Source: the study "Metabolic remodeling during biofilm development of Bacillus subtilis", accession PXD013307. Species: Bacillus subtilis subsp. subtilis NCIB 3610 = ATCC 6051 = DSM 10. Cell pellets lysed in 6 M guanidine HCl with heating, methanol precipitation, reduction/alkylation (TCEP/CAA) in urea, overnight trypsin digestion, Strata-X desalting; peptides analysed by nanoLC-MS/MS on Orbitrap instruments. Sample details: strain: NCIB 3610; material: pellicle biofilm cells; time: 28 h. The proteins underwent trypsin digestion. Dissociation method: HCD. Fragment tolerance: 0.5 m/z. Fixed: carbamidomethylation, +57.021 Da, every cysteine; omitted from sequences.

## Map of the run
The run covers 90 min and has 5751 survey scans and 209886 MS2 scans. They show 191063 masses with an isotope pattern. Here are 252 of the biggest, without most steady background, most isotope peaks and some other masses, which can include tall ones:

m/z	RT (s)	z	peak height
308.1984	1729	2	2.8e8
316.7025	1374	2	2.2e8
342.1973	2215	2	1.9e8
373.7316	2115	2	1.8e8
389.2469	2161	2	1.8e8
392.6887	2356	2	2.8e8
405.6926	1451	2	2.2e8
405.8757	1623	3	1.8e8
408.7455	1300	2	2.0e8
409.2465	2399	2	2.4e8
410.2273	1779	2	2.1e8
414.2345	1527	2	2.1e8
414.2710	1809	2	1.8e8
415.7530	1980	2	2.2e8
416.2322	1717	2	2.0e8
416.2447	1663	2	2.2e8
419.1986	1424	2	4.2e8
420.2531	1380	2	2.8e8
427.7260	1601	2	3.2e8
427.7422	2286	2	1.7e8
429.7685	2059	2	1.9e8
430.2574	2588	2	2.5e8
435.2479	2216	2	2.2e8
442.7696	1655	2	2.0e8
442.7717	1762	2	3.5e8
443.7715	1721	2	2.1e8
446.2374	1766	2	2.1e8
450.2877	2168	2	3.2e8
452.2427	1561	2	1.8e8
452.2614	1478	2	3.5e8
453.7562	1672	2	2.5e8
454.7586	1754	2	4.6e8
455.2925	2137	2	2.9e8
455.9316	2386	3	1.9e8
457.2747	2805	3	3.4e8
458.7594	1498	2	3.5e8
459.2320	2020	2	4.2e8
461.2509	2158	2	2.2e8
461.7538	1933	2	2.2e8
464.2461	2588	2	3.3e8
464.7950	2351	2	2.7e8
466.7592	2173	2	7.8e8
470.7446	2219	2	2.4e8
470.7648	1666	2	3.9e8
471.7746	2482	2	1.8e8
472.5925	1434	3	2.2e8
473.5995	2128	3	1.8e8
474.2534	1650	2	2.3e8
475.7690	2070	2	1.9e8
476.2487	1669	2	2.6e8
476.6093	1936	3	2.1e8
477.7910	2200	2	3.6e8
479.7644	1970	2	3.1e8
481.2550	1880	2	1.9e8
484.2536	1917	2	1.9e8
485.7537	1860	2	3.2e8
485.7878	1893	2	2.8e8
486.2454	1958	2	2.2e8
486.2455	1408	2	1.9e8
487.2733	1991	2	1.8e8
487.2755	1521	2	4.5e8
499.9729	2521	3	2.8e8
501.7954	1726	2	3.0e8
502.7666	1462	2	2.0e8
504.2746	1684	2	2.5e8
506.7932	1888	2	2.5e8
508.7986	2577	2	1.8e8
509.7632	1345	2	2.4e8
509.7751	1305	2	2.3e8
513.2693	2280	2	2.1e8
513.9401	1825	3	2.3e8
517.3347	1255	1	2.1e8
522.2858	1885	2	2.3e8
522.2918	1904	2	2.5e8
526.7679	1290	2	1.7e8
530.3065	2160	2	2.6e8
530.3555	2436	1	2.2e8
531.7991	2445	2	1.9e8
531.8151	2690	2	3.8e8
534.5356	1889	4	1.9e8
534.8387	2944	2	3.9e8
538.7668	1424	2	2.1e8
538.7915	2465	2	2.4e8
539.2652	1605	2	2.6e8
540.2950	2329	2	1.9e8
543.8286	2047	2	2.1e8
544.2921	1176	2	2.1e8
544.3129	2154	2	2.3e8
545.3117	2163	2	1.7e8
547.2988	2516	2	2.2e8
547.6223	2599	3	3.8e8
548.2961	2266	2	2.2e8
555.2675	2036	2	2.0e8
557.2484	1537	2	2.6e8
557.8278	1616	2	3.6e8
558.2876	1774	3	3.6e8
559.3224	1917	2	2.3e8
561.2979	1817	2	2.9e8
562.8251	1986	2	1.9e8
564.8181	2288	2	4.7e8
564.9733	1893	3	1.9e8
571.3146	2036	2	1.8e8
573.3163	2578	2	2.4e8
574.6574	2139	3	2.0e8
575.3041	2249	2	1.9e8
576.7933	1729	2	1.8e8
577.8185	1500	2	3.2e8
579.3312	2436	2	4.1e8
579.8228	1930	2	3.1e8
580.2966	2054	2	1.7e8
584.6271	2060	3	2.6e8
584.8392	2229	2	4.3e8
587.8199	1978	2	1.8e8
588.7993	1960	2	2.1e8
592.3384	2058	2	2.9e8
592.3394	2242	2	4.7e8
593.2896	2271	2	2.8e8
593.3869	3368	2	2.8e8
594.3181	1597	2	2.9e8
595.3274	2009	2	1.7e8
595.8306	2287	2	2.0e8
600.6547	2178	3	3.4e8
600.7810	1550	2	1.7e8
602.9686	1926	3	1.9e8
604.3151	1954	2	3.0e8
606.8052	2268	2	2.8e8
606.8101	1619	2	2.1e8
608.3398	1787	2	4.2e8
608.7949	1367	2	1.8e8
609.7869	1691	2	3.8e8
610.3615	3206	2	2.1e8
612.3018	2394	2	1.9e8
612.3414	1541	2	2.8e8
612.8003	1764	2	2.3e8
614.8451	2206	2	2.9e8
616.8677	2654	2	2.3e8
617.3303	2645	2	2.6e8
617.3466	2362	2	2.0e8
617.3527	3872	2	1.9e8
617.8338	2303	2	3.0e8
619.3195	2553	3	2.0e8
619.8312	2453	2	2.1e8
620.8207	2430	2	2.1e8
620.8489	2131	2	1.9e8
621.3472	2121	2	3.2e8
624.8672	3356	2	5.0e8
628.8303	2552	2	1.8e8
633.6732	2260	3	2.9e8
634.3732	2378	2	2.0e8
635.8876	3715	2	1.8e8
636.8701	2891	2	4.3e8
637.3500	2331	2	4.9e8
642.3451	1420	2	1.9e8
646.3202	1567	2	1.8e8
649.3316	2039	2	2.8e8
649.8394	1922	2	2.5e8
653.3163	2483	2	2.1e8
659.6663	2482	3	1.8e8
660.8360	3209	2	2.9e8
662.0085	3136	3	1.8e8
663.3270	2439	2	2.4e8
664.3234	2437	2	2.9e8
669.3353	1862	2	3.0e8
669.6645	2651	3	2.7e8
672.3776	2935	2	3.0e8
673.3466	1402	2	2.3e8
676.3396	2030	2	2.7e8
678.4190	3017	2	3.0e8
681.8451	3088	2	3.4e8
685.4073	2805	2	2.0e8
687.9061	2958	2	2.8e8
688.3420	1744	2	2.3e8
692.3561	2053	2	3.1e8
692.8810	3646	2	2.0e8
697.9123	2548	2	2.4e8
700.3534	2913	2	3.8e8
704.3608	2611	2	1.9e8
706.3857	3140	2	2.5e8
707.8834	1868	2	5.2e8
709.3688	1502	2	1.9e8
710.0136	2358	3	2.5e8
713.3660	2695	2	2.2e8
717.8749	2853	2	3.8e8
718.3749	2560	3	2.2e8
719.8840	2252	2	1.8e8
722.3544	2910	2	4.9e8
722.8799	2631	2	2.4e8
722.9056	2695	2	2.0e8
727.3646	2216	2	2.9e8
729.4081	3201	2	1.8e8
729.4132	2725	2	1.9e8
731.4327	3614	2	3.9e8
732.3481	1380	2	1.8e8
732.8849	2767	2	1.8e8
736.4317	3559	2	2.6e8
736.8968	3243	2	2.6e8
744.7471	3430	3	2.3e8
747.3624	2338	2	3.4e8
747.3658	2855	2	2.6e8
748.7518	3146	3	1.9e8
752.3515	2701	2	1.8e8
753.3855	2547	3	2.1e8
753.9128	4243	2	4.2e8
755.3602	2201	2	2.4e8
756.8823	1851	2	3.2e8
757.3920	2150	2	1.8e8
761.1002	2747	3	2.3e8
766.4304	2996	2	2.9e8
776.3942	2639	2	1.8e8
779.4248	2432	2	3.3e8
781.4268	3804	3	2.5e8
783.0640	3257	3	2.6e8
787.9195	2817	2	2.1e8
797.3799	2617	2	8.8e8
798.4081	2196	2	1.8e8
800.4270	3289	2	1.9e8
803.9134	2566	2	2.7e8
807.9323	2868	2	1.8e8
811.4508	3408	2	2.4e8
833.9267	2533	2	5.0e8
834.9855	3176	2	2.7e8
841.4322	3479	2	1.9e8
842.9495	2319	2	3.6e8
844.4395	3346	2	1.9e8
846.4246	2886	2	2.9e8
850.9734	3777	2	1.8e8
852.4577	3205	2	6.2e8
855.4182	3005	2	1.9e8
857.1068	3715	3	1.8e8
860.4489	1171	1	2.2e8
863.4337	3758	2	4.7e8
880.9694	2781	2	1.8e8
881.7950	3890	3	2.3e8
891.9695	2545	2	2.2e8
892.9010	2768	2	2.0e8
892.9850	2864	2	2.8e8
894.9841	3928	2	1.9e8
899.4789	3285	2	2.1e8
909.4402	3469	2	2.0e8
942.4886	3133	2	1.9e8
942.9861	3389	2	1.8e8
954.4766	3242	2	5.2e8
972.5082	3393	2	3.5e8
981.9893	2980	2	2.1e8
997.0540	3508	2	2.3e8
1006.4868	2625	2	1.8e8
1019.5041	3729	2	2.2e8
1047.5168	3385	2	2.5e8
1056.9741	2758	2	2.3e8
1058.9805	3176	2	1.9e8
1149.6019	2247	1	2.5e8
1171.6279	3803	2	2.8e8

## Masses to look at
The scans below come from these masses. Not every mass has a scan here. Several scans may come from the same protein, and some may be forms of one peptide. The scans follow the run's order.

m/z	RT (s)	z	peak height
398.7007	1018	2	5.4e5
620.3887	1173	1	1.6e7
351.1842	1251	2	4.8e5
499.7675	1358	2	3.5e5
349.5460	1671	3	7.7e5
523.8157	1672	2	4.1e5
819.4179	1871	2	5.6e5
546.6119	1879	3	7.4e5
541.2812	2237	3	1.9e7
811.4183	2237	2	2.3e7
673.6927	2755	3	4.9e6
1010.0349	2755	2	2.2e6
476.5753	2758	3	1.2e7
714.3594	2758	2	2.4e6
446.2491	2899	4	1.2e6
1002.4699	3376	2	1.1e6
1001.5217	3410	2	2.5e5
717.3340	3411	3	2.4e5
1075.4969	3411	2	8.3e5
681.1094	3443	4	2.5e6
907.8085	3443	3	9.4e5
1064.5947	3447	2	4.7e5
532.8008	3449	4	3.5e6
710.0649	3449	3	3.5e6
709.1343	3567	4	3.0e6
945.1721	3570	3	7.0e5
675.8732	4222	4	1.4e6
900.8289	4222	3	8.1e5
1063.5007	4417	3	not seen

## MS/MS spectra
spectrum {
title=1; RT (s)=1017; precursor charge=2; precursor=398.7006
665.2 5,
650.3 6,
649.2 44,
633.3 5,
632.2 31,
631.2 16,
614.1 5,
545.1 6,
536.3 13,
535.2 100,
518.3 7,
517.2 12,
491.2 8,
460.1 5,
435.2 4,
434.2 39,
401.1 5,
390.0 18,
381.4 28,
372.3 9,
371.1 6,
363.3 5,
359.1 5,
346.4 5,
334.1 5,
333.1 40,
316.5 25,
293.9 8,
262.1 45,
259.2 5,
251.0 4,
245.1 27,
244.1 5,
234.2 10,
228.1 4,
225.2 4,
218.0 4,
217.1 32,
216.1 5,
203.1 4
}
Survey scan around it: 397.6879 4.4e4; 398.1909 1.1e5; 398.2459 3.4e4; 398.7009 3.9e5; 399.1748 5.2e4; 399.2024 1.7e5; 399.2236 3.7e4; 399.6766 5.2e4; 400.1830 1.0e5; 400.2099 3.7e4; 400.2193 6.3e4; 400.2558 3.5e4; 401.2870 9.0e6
Peak identities:
| m/z | ion |
|---|---|
| 234.2 | a2+ |
| 245.1 | b2-NH3+ or y2-NH3+ |
| 262.1 | y2+ or b2+ |
| 333.1 | y3+ |
| 434.2 | y4+ |
| 435.2 | y4+ 13C |
| 517.2 | b5-H2O+ or y5-H2O+ |
| 535.2 | y5+ or b5+ |
| 631.2 | y6-H2O+ |
| 632.2 | y6-NH3+ |
| 633.3 | y6-NH3+ 13C |
| 649.2 | y6+ |
| 650.3 | y6+ 13C |
Interpretation: FNTTASR (99%)
Protein: Stage 0 sporulation protein A (spo0A, P06534)

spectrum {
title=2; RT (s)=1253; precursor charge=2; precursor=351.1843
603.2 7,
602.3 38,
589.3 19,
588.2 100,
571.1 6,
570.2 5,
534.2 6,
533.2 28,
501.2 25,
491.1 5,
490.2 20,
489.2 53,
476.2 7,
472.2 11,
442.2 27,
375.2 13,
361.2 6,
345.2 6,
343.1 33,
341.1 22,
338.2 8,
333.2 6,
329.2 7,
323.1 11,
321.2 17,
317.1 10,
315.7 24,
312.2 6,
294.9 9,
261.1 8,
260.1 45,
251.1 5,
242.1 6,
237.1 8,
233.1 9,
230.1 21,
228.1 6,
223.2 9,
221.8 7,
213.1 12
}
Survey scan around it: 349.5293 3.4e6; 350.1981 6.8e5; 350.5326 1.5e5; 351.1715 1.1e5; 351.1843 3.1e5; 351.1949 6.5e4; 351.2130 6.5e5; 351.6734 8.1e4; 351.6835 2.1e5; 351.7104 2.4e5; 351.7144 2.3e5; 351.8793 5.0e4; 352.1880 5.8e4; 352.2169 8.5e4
Peak identities: nothing assigned
Interpretation: unknown

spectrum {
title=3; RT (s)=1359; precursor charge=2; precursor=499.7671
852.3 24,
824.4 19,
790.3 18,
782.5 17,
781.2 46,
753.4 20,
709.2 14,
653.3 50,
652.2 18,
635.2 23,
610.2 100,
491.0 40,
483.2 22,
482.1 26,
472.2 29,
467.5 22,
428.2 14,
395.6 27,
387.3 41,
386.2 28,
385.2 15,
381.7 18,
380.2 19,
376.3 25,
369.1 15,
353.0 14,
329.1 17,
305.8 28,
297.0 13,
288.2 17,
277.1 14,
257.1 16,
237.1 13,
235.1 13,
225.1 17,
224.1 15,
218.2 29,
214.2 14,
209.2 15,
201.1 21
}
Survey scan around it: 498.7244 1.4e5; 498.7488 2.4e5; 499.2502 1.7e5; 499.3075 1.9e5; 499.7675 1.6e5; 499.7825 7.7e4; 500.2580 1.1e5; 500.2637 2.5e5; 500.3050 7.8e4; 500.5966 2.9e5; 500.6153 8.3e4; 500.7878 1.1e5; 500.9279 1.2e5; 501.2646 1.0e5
Peak identities:
| m/z | ion |
|---|---|
| 218.2 | y2+ |
| 225.1 | b2+ |
| 329.1 | y3-H2O+ |
| 491.0 | parent-H2O++ |
| 635.2 | b6-NH3+ |
| 652.2 | b6+ |
| 781.2 | b7+ |
| 852.3 | b8+ |
Interpretation: [-17.0265]-QIGVRDEAK (35%)
Protein: Stage 0 sporulation protein YaaT (yaaT, P37541), if the peptide is right

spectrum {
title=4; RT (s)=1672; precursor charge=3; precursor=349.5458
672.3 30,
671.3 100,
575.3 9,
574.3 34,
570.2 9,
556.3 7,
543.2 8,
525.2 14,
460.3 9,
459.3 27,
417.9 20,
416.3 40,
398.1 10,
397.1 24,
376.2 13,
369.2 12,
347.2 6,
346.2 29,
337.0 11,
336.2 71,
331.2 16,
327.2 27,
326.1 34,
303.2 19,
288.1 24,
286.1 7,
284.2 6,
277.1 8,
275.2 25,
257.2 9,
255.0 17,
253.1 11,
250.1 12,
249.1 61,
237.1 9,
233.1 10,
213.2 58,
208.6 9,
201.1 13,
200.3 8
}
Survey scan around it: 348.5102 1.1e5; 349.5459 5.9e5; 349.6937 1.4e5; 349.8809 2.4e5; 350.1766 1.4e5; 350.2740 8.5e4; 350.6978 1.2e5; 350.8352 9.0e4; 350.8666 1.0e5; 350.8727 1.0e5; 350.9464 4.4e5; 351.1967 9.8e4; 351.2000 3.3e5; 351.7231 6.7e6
Peak identities:
| m/z | ion |
|---|---|
| 213.2 | b2+ |
| 237.1 | b4++ |
| 257.2 | y2-H2O+ |
| 275.2 | y2+ |
| 288.1 | y5++ |
| 336.2 | y6++ |
| 346.2 | y3+ |
| 376.2 | b3+ |
| 417.9 | y7++ |
| 459.3 | y4+ |
| 460.3 | y4+ 13C |
| 556.3 | y5-H2O+ |
| 574.3 | y5+ |
| 575.3 | y5+ 13C |
| 671.3 | y6+ |
| 672.3 | y6+ 13C |
Interpretation: VLYPDIAKK (99%)
Protein: Stage 0 sporulation protein A (spo0A, P06534)

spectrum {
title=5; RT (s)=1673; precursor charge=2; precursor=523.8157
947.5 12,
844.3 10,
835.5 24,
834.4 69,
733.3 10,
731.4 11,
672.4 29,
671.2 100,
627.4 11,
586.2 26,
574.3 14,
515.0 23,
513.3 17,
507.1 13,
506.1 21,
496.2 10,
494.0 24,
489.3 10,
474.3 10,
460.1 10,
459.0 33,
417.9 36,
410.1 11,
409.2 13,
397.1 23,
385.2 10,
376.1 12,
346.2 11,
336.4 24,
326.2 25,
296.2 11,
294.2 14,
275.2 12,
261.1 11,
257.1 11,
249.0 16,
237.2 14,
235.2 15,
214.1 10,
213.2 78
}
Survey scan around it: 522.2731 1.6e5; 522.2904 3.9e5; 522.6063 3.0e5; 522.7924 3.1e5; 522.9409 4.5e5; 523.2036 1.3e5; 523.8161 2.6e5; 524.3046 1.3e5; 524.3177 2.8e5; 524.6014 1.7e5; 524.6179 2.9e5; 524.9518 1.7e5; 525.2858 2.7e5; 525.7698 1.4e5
The same neutral mass as scan 4, at another charge and at about the same time. Recurring here: that scan's b3+, y2+, y3+, y4+, y5+, y6+, y6++ and y7++.
Peak identities:
| m/z | ion |
|---|---|
| 213.2 | b2+ |
| 257.1 | y2-H2O+ |
| 275.2 | y2+ |
| 336.4 | y6++ |
| 346.2 | y3+ |
| 376.1 | b3+ |
| 417.9 | y7++ |
| 459.0 | y4+ |
| 460.1 | y4+ 13C |
| 474.3 | y8++ |
| 515.0 | parent-H2O++ |
| 574.3 | y5+ |
| 671.2 | y6+ |
| 672.4 | y6+ 13C |
| 834.4 | y7+ |
| 835.5 | y7+ 13C |
| 947.5 | y8+ |
Interpretation: VLYPDIAKK (99%)
Protein: Stage 0 sporulation protein A (spo0A, P06534)

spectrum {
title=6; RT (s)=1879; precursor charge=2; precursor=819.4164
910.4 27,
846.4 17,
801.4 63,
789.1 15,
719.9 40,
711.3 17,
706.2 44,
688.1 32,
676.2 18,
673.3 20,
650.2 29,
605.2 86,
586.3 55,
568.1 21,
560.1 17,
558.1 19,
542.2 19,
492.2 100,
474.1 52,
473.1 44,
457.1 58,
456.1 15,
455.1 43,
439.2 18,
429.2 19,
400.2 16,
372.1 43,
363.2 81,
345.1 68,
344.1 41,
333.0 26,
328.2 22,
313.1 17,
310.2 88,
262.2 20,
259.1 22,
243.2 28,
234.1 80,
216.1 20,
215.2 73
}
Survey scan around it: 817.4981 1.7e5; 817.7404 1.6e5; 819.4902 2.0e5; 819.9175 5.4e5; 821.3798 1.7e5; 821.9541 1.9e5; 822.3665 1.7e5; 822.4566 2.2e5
Peak identities:
| m/z | ion |
|---|---|
| 262.2 | y2+ |
| 333.0 | y3+ |
| 650.2 | y6+ |
| 719.9 | y13++ |
| 910.4 | y8+ |
Interpretation: AKPTNSEFIAM[+15.9949]VADK (90%)
Protein: Stage 0 sporulation protein A (spo0A, P06534)

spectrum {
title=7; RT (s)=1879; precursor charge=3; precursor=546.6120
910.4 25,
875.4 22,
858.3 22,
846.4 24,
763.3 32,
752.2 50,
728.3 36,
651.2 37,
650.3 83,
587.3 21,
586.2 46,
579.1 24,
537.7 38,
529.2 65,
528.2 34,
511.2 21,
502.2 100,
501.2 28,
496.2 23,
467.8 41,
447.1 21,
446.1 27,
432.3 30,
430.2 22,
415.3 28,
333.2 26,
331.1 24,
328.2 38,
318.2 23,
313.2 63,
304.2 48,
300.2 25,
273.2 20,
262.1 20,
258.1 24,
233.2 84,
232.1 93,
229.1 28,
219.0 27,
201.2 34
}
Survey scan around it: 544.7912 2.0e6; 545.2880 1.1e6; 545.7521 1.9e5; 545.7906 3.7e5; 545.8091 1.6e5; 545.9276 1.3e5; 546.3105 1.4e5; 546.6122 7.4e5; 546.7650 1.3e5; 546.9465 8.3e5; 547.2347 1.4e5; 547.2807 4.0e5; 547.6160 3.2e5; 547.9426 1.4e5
The same neutral mass as scan 6, in a different charge state and at about the same time. Shared peaks include that scan's y2+, y3+, y6+ and y8+.
Peak identities:
| m/z | ion |
|---|---|
| 262.1 | y2+ |
| 300.2 | b6++ |
| 333.2 | y3+ |
| 432.3 | y4+ |
| 511.2 | y9-H2O++ |
| 579.1 | y5+ |
| 650.3 | y6+ |
| 651.2 | y6+ 13C |
| 728.3 | b7+ |
| 763.3 | y7+ |
| 875.4 | b8+ |
| 910.4 | y8+ |
Interpretation: AKPTNSEFIAM[+15.9949]VADK (99%)
Protein: Stage 0 sporulation protein A (spo0A, P06534)

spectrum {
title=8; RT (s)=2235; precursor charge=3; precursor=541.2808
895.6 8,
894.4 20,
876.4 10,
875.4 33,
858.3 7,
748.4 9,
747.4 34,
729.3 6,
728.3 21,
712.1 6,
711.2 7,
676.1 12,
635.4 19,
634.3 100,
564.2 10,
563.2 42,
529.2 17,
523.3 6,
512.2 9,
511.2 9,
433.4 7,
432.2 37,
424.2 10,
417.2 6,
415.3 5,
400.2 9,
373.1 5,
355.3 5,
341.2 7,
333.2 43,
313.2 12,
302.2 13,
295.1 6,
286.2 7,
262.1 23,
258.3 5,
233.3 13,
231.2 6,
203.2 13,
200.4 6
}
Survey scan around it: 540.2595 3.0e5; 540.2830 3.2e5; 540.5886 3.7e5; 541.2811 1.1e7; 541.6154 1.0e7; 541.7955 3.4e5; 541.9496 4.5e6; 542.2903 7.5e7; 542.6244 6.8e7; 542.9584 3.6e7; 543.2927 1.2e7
Compared with scan 7, the neutral mass is about 15.99 Da lighter. Shared peaks include that scan's b7+, b8+, y2+, y3+ and y4+. Shifted by that mass: that scan's y5+ to 563.2, y6+ to 634.3, y7+ to 747.4, y8+ to 894.4.
Peak identities:
| m/z | ion |
|---|---|
| 262.1 | y2+ |
| 333.2 | y3+ |
| 432.2 | y4+ |
| 512.2 | b5+ or y9++ |
| 563.2 | y5+ |
| 564.2 | y5+ 13C |
| 634.3 | y6+ |
| 635.4 | y6+ 13C |
| 711.2 | b7-NH3+ |
| 728.3 | b7+ |
| 729.3 | b7+ 13C |
| 747.4 | y7+ |
| 748.4 | y7+ 13C |
| 875.4 | b8+ |
| 876.4 | b8+ 13C |
| 894.4 | y8+ |
| 895.6 | y8+ 13C |
Interpretation: AKPTNSEFIAMVADK (99%)
Protein: Stage 0 sporulation protein A (spo0A, P06534)

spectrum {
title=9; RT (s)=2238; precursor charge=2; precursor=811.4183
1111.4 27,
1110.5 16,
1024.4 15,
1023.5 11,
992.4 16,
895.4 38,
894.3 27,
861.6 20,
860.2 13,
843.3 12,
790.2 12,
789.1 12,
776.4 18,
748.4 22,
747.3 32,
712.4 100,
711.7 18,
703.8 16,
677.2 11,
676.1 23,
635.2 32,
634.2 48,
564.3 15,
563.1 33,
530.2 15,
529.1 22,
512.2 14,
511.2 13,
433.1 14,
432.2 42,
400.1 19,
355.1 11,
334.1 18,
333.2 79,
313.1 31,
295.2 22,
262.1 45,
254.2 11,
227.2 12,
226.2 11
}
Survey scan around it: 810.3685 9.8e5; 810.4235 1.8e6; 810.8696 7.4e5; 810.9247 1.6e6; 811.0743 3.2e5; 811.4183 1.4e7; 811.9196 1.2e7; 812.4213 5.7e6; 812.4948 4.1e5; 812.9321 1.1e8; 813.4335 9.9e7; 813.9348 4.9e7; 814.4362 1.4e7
Same neutral mass as scan 8, at another charge and at about the same time. The peaks in common include that scan's y2+, y3+, y4+, y5+, y6+, y7+ and y8+.
Peak identities:
| m/z | ion |
|---|---|
| 262.1 | y2+ |
| 333.2 | y3+ |
| 432.2 | y4+ |
| 433.1 | y4+ 13C |
| 512.2 | b5+ or y9++ |
| 563.1 | y5+ |
| 564.3 | y5+ 13C |
| 634.2 | y6+ |
| 747.3 | y7+ |
| 894.3 | y8+ |
| 1023.5 | y9+ |
| 1110.5 | y10+ |
Interpretation: AKPTNSEFIAMVADK (99%)
Protein: Stage 0 sporulation protein A (spo0A, P06534)

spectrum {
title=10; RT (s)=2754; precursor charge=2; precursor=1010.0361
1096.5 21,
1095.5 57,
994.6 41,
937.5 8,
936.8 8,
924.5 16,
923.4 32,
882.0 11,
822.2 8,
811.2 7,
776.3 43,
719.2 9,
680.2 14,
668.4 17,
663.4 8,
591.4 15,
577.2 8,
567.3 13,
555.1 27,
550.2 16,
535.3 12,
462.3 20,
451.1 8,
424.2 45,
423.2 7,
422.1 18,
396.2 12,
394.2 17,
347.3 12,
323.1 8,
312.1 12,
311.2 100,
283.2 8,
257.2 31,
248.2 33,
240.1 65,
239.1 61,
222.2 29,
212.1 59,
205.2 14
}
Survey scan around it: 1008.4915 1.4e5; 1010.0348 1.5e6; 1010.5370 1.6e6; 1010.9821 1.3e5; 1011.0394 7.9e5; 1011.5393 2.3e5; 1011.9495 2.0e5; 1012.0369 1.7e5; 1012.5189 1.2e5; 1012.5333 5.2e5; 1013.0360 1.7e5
Peak identities:
| m/z | ion |
|---|---|
| 239.1 | b2-H2O+ |
| 240.1 | b2-NH3+ |
| 248.2 | y2+ |
| 257.2 | b2+ |
| 347.3 | y3+ |
| 451.1 | b4-NH3+ |
| 462.3 | y4+ |
| 550.2 | b5-NH3+ |
| 567.3 | b5+ |
| 591.4 | y5+ |
| 663.4 | b6-NH3+ |
| 719.2 | y6+ |
| 776.3 | y7+ |
| 882.0 | y16++ |
| 923.4 | y8+ |
| 924.5 | b8+ |
| 994.6 | y9+ |
| 1095.5 | y10+ |
Interpretation: KQPNVIMLTAFGQEDVTK (99%)
Protein: Stage 0 sporulation protein A (spo0A, P06534)

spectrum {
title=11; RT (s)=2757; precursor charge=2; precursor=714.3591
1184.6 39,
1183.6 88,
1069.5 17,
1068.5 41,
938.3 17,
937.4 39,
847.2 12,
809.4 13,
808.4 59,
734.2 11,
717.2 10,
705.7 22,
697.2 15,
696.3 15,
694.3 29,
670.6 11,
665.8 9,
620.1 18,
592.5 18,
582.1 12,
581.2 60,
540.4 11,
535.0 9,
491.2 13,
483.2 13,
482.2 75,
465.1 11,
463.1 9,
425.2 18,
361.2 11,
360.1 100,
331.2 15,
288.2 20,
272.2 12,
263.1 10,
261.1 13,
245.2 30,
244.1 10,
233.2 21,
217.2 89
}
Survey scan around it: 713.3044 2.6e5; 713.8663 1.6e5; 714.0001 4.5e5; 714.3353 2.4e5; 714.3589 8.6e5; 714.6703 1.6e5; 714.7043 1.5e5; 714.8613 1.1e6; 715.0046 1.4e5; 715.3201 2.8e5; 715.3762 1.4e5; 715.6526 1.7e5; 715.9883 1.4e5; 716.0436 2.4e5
Peak identities:
| m/z | ion |
|---|---|
| 217.2 | a2+ |
| 245.2 | b2+ |
| 288.2 | y2+ |
| 360.1 | b3+ |
| 361.2 | b3+ 13C |
| 425.2 | y3+ |
| 463.1 | a4+ |
| 465.1 | y4-NH3+ |
| 482.2 | y4+ |
| 483.2 | y4+ 13C |
| 491.2 | b4+ |
| 535.0 | y9++ |
| 581.2 | y5+ |
| 582.1 | y5+ 13C |
| 592.5 | y10++ |
| 620.1 | b5+ |
| 665.8 | y11++ |
| 694.3 | y6+ |
| 717.2 | b6-NH3+ |
| 734.2 | b6+ |
| 808.4 | y7+ |
| 809.4 | y7+ 13C |
| 847.2 | b7+ |
| 937.4 | y8+ |
| 938.3 | y8+ 13C |
| 1068.5 | y9+ |
| 1069.5 | y9+ 13C |
| 1183.6 | y10+ |
| 1184.6 | y10+ 13C |
Interpretation: PFDMENLVGHIR (99%)
Protein: Stage 0 sporulation protein A (spo0A, P06534)

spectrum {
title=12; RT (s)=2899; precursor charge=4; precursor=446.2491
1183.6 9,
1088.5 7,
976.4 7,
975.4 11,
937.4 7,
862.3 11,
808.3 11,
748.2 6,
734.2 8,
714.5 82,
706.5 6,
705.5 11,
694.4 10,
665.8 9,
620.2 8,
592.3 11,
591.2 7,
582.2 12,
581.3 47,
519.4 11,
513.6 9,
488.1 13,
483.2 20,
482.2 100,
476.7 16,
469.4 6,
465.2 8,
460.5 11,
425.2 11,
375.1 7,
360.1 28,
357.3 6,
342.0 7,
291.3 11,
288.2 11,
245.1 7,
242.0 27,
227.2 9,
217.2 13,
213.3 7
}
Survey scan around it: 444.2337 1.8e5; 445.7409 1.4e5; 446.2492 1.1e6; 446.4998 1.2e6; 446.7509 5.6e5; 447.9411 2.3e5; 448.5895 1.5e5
Relative to scan 11, the neutral mass is about 354.26 Da heavier. Shared peaks include scan 11's y2+, y3+, y4+, y5+, y6+, y7+, y8+ and y11++. Moved by the same mass: scan 11's b6+ to 1088.5 (b9+ here).
Peak identities:
| m/z | ion |
|---|---|
| 213.3 | y3++ |
| 227.2 | b2+ |
| 288.2 | y2+ |
| 291.3 | y5++ or b5-H2O++ |
| 425.2 | y3+ |
| 465.2 | y4-NH3+ |
| 469.4 | y8++ |
| 476.7 | y12+++ |
| 482.2 | y4+ |
| 483.2 | y4+ 13C |
| 488.1 | b8++ |
| 519.4 | y13+++ |
| 581.3 | y5+ |
| 582.2 | y5+ 13C |
| 592.3 | y10++ or b10-H2O++ |
| 665.8 | y11++ |
| 694.4 | y6+ |
| 705.5 | y12-H2O++ |
| 714.5 | y12++ |
| 808.3 | y7+ |
| 937.4 | y8+ |
| 1088.5 | b9+ |
| 1183.6 | y10+ or b10-H2O+ |
Interpretation: ILKPFDMENLVGHIR (99%)
Protein: Stage 0 sporulation protein A (spo0A, P06534)

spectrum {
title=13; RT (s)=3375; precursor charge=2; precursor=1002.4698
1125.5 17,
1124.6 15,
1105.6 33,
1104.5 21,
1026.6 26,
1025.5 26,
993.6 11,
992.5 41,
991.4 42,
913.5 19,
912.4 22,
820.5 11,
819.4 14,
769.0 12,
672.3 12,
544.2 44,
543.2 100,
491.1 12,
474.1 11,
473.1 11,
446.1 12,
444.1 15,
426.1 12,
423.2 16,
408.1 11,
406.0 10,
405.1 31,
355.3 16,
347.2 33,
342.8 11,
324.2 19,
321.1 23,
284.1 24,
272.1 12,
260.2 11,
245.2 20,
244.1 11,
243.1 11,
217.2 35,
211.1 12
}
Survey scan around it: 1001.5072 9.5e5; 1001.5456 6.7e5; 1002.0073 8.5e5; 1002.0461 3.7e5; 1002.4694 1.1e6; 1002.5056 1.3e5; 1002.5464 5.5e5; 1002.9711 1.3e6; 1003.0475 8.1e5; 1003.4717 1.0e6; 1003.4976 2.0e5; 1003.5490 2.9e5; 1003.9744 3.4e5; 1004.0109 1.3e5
Peak identities:
| m/z | ion |
|---|---|
| 217.2 | a2+ |
| 243.1 | y2-NH3+ |
| 245.2 | b2+ |
| 260.2 | y2+ |
| 347.2 | y3+ |
| 405.1 | b3+ |
| 406.0 | b3+ 13C |
| 446.1 | y4+ |
| 543.2 | y5+ |
| 544.2 | y5+ 13C |
| 672.3 | y6+ |
| 819.4 | y7+ |
| 991.4 | y9+ |
| 1104.5 | y10+ |
Interpretation: MLCCSTFLGDFEPVSIK (99%)
Protein: Stage 0 sporulation protein YaaT (yaaT, P37541)

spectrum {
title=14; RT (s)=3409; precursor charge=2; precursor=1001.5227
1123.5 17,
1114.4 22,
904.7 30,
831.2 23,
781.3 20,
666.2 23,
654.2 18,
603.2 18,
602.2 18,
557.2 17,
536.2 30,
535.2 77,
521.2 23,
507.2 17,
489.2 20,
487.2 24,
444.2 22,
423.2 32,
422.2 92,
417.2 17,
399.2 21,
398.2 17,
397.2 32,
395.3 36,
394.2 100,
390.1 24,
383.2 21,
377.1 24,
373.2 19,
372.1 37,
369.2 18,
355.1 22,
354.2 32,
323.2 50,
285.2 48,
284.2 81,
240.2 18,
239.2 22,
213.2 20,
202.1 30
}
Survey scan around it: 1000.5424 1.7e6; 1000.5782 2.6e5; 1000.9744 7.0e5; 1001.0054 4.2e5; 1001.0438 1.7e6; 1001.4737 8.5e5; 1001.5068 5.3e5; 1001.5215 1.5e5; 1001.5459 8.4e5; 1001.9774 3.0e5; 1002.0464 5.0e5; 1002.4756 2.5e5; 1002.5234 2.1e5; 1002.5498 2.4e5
Peak identities:
| m/z | ion |
|---|---|
| 323.2 | b3+ |
| 394.2 | a4+ |
| 422.2 | b4+ |
| 423.2 | b4+ 13C |
| 507.2 | a5+ |
| 535.2 | b5+ |
| 536.2 | b5+ 13C |
Interpretation: [-17.0265]-QPNVIMLTAFGQEDVTKK (90%)
Protein: Stage 0 sporulation protein A (spo0A, P06534)

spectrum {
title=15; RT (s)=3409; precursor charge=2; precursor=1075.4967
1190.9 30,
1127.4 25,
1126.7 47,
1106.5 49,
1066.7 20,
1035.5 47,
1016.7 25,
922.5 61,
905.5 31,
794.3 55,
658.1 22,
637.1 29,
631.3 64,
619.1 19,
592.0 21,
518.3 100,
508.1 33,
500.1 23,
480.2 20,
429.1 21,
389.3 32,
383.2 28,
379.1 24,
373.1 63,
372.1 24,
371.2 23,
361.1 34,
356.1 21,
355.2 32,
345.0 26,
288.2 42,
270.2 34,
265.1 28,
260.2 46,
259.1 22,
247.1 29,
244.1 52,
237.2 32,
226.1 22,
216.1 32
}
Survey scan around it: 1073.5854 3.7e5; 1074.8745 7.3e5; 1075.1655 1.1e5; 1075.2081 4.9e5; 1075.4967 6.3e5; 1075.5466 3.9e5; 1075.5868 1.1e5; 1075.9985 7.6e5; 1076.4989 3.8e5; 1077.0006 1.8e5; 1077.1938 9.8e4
Peak identities:
| m/z | ion |
|---|---|
| 237.2 | a2+ |
| 247.1 | b2-H2O+ |
| 260.2 | y2+ |
| 265.1 | b2+ |
| 361.1 | b3-H2O+ |
| 371.2 | y3-H2O+ |
| 372.1 | y3-NH3+ |
| 379.1 | b3+ |
| 389.3 | y3+ |
| 480.2 | a4+ |
| 500.1 | y4-H2O+ |
| 508.1 | b4+ |
| 518.3 | y4+ |
| 619.1 | b5-H2O+ |
| 631.3 | y5+ |
| 637.1 | b5+ |
| 794.3 | y6+ |
| 922.5 | y7+ |
| 1035.5 | y8+ |
| 1066.7 | parent-H2O++ |
| 1106.5 | y9+ |
Interpretation: YTNEEYDEALQYIEELK (99%)
Protein: Uncharacterized protein YwgA (ywgA, P71046)

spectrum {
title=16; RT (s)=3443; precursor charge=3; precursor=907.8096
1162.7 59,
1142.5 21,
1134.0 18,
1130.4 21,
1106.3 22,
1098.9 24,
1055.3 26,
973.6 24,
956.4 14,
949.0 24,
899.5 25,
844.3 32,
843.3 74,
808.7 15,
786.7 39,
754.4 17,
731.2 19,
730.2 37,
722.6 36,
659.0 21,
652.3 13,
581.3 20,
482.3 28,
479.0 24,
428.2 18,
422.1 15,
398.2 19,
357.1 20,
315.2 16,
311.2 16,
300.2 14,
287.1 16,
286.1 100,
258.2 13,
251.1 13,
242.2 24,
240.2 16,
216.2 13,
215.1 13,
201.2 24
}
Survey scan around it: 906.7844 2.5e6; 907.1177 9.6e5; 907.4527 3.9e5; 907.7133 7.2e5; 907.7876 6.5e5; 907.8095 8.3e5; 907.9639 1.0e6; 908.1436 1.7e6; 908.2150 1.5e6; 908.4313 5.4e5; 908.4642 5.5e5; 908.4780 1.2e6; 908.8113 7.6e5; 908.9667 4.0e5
Relative to scan 12, this peptide measures about 939.44 Da heavier. Recurring here: scan 12's y4+, y5+ and y7+.
Peak identities:
| m/z | ion |
|---|---|
| 258.2 | a3+ |
| 286.1 | b3+ |
| 428.2 | a5+ |
| 482.3 | y4+ |
| 581.3 | y5+ |
| 722.6 | y12++ |
| 786.7 | y13++ |
| 808.7 | y7+ |
| 843.3 | y14++ |
| 899.5 | y15++ |
| 1134.0 | y19++ |
Interpretation: AVDLGASYFILKPFDM[+15.9949]ENLVGHIR (90%)
Protein: Stage 0 sporulation protein A (spo0A, P06534)

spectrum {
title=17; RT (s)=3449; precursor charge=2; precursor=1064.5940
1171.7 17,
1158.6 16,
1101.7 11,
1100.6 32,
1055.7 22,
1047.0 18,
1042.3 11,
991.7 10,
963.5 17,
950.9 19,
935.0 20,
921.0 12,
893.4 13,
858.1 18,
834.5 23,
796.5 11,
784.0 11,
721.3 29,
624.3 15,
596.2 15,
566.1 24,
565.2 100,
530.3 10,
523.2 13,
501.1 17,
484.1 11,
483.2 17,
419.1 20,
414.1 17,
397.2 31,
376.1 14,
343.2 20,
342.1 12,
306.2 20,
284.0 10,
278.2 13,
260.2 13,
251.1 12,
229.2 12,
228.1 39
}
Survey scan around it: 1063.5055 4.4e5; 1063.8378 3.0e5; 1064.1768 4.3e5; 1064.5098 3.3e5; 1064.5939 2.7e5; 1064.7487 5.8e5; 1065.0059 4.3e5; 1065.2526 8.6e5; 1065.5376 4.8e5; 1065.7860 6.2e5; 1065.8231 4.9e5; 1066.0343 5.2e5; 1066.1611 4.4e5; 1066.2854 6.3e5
Peak identities:
| m/z | ion |
|---|---|
| 228.1 | b2+ |
| 260.2 | y2+ |
| 343.2 | b3+ |
| 397.2 | y3+ |
| 414.1 | b4+ |
| 483.2 | b5-H2O+ |
| 501.1 | b5+ |
| 565.2 | y5+ |
| 566.1 | y5+ 13C |
| 596.2 | b6-H2O+ |
| 721.3 | y7+ |
| 834.5 | y8+ |
| 858.1 | y16++ |
| 893.4 | y17++ |
| 935.0 | b18++ |
| 950.9 | y18++ |
| 963.5 | y9+ |
| 991.7 | b19++ |
| 1055.7 | parent-H2O++ |
| 1100.6 | y10+ |
| 1101.7 | y10+ 13C |
Interpretation: NLDASITSIIHEIGVPAHIK (99%)
Protein: Stage 0 sporulation protein A (spo0A, P06534)

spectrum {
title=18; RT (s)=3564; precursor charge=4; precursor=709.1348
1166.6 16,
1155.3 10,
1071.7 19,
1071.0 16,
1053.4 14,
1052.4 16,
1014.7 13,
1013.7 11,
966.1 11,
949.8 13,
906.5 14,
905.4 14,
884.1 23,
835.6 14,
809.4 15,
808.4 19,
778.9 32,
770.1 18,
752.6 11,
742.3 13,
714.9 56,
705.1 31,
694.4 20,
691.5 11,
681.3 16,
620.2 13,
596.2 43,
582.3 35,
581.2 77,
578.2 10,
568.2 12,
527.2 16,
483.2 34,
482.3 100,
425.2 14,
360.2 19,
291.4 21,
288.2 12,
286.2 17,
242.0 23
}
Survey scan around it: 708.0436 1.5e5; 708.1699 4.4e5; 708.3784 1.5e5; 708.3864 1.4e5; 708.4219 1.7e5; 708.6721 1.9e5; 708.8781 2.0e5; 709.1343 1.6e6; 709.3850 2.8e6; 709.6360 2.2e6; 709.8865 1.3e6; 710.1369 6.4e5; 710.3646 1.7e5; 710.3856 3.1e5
Against scan 12, the neutral mass is about 1051.54 Da heavier. Shared peaks include scan 12's y2+, y3+, y4+, y5+, y6+ and y7+. Moved by the same mass, divided by the ion's charge: that scan's b8++ to 1013.7 (b18++ here).
Peak identities:
| m/z | ion |
|---|---|
| 288.2 | y2+ |
| 291.4 | y5++ |
| 425.2 | y3+ |
| 482.3 | y4+ |
| 483.2 | y4+ 13C |
| 527.2 | b5+ or b10++ |
| 581.2 | y5+ |
| 582.3 | y5+ 13C |
| 694.4 | y6+ |
| 742.3 | b8+ |
| 752.6 | b14++ |
| 778.9 | y13++ |
| 808.4 | y7+ |
| 905.4 | b9+ |
| 1013.7 | b18++ |
| 1052.4 | b10+ |
| 1071.0 | b19++ |
| 1166.6 | y10-NH3+ |
Interpretation: KAVDLGASYFILKPFDMENLVGHIR (99%)
Protein: Stage 0 sporulation protein A (spo0A, P06534)

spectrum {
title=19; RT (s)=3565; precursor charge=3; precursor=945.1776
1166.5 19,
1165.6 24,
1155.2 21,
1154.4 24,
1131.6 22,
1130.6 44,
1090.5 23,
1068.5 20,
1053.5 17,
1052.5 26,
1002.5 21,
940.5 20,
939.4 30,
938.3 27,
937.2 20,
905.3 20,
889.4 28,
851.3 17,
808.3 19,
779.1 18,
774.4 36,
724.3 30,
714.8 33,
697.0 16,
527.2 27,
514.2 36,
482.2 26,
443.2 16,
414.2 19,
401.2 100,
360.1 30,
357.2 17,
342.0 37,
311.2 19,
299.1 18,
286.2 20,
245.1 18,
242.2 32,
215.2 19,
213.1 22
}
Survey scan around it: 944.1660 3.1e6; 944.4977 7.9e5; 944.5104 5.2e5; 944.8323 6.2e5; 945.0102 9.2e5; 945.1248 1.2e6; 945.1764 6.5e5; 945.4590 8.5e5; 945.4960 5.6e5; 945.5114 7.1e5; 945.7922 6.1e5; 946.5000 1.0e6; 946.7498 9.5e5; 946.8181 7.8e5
The same neutral mass as scan 18, in a different charge state and at about the same time. Shared peaks include scan 18's b9+, b10+, y4+ and y7+.
Peak identities:
| m/z | ion |
|---|---|
| 213.1 | y3++ |
| 299.1 | b3+ |
| 414.2 | b4+ |
| 482.2 | y4+ |
| 527.2 | b5+ or b10++ |
| 714.8 | y12++ |
| 724.3 | b8-H2O+ |
| 808.3 | y7+ |
| 905.3 | b9+ |
| 939.4 | parent-H2O+++ |
| 1052.5 | b10+ |
| 1053.5 | b10+ 13C |
| 1068.5 | y9+ |
| 1090.5 | y18++ |
| 1154.4 | y20++ |
| 1165.6 | b11+ |
Interpretation: KAVDLGASYFILKPFDMENLVGHIR (99%)
Protein: Stage 0 sporulation protein A (spo0A, P06534)

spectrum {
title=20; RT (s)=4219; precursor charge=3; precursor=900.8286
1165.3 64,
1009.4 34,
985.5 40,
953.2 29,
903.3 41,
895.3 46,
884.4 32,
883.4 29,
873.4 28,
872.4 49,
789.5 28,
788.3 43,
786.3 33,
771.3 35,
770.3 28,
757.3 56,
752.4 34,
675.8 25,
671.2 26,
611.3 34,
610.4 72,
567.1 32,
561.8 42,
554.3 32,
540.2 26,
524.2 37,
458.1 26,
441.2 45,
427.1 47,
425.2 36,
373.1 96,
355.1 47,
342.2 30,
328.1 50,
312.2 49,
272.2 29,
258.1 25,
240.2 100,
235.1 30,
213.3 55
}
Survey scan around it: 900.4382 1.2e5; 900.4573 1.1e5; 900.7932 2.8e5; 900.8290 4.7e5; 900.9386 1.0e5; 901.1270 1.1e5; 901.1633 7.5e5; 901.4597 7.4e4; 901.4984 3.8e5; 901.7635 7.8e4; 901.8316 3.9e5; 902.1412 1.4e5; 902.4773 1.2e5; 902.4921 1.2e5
Peak identities:
| m/z | ion |
|---|---|
| 258.1 | b2+ |
| 355.1 | b3-H2O+ |
| 373.1 | b3+ |
| 561.8 | y10++ |
| 567.1 | b5-H2O+ |
| 610.4 | y11++ or b16+++ |
| 675.8 | y12++ or b12++ |
| 757.3 | y7+ |
| 872.4 | y8+ |
| 873.4 | y8+ 13C |
| 903.3 | y16++ |
| 985.5 | y9+ |
| 1009.4 | b9+ or y18++ |
Interpretation: EKDPDVLVLDIIMPHLDGLAVLER (99%)
Protein: Stage 0 sporulation protein A (spo0A, P06534)

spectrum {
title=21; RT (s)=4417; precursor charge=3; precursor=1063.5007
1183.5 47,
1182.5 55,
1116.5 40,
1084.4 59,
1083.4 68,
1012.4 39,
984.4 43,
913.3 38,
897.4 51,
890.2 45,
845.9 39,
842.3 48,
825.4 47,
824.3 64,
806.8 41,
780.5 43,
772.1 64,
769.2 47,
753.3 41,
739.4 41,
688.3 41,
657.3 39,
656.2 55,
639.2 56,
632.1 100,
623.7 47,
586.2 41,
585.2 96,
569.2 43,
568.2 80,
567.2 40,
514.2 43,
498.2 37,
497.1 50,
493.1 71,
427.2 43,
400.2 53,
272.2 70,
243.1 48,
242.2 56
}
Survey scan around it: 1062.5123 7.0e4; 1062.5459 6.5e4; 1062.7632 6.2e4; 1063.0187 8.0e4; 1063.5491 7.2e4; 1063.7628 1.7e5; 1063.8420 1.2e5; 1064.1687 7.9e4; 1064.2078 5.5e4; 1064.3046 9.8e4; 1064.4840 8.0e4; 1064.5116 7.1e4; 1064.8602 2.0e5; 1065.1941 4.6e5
Peak identities: nothing assigned
Interpretation: no reliable match

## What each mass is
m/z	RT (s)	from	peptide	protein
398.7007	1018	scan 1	FNTTASR	spo0A
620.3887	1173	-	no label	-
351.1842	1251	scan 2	no label	-
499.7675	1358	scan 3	[-17.0265]-QIGVRDEAK (only a guess)	yaaT, if the peptide is right
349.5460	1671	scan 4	VLYPDIAKK	spo0A
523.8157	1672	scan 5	VLYPDIAKK	spo0A
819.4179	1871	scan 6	AKPTNSEFIAM[+15.9949]VADK	spo0A
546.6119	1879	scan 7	AKPTNSEFIAM[+15.9949]VADK	spo0A
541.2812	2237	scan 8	AKPTNSEFIAMVADK	spo0A
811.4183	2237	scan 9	AKPTNSEFIAMVADK	spo0A
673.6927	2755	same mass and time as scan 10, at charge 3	KQPNVIMLTAFGQEDVTK	spo0A
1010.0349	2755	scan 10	KQPNVIMLTAFGQEDVTK	spo0A
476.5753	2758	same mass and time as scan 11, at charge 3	PFDMENLVGHIR	spo0A
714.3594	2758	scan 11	PFDMENLVGHIR	spo0A
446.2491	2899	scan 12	ILKPFDMENLVGHIR	spo0A
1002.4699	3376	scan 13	MLCCSTFLGDFEPVSIK	yaaT
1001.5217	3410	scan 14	[-17.0265]-QPNVIMLTAFGQEDVTKK	spo0A
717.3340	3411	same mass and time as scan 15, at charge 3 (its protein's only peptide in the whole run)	YTNEEYDEALQYIEELK	ywgA (rests on one peptide)
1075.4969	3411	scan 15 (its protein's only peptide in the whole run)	YTNEEYDEALQYIEELK	ywgA (rests on one peptide)
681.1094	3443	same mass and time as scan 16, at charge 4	AVDLGASYFILKPFDM[+15.9949]ENLVGHIR	spo0A
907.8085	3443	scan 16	AVDLGASYFILKPFDM[+15.9949]ENLVGHIR	spo0A
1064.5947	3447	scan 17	NLDASITSIIHEIGVPAHIK	spo0A
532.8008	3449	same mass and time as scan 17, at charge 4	NLDASITSIIHEIGVPAHIK	spo0A
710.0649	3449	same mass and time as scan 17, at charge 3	NLDASITSIIHEIGVPAHIK	spo0A
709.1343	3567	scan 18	KAVDLGASYFILKPFDMENLVGHIR	spo0A
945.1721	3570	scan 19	KAVDLGASYFILKPFDMENLVGHIR	spo0A
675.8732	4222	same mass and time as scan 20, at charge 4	EKDPDVLVLDIIMPHLDGLAVLER	spo0A
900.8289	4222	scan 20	EKDPDVLVLDIIMPHLDGLAVLER	spo0A
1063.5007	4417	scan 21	no label	-

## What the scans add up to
- Scans 1, 4, 5, 6, 7, 8, 9, 10, 11, 12, 14, 16, 17, 18, 19 and 20: 11 peptides of Stage 0 sporulation protein A (spo0A, P06534). These scans cover residues 47-70, 78-120, 152-171, 196-211 and 245-259 of its 267 residues.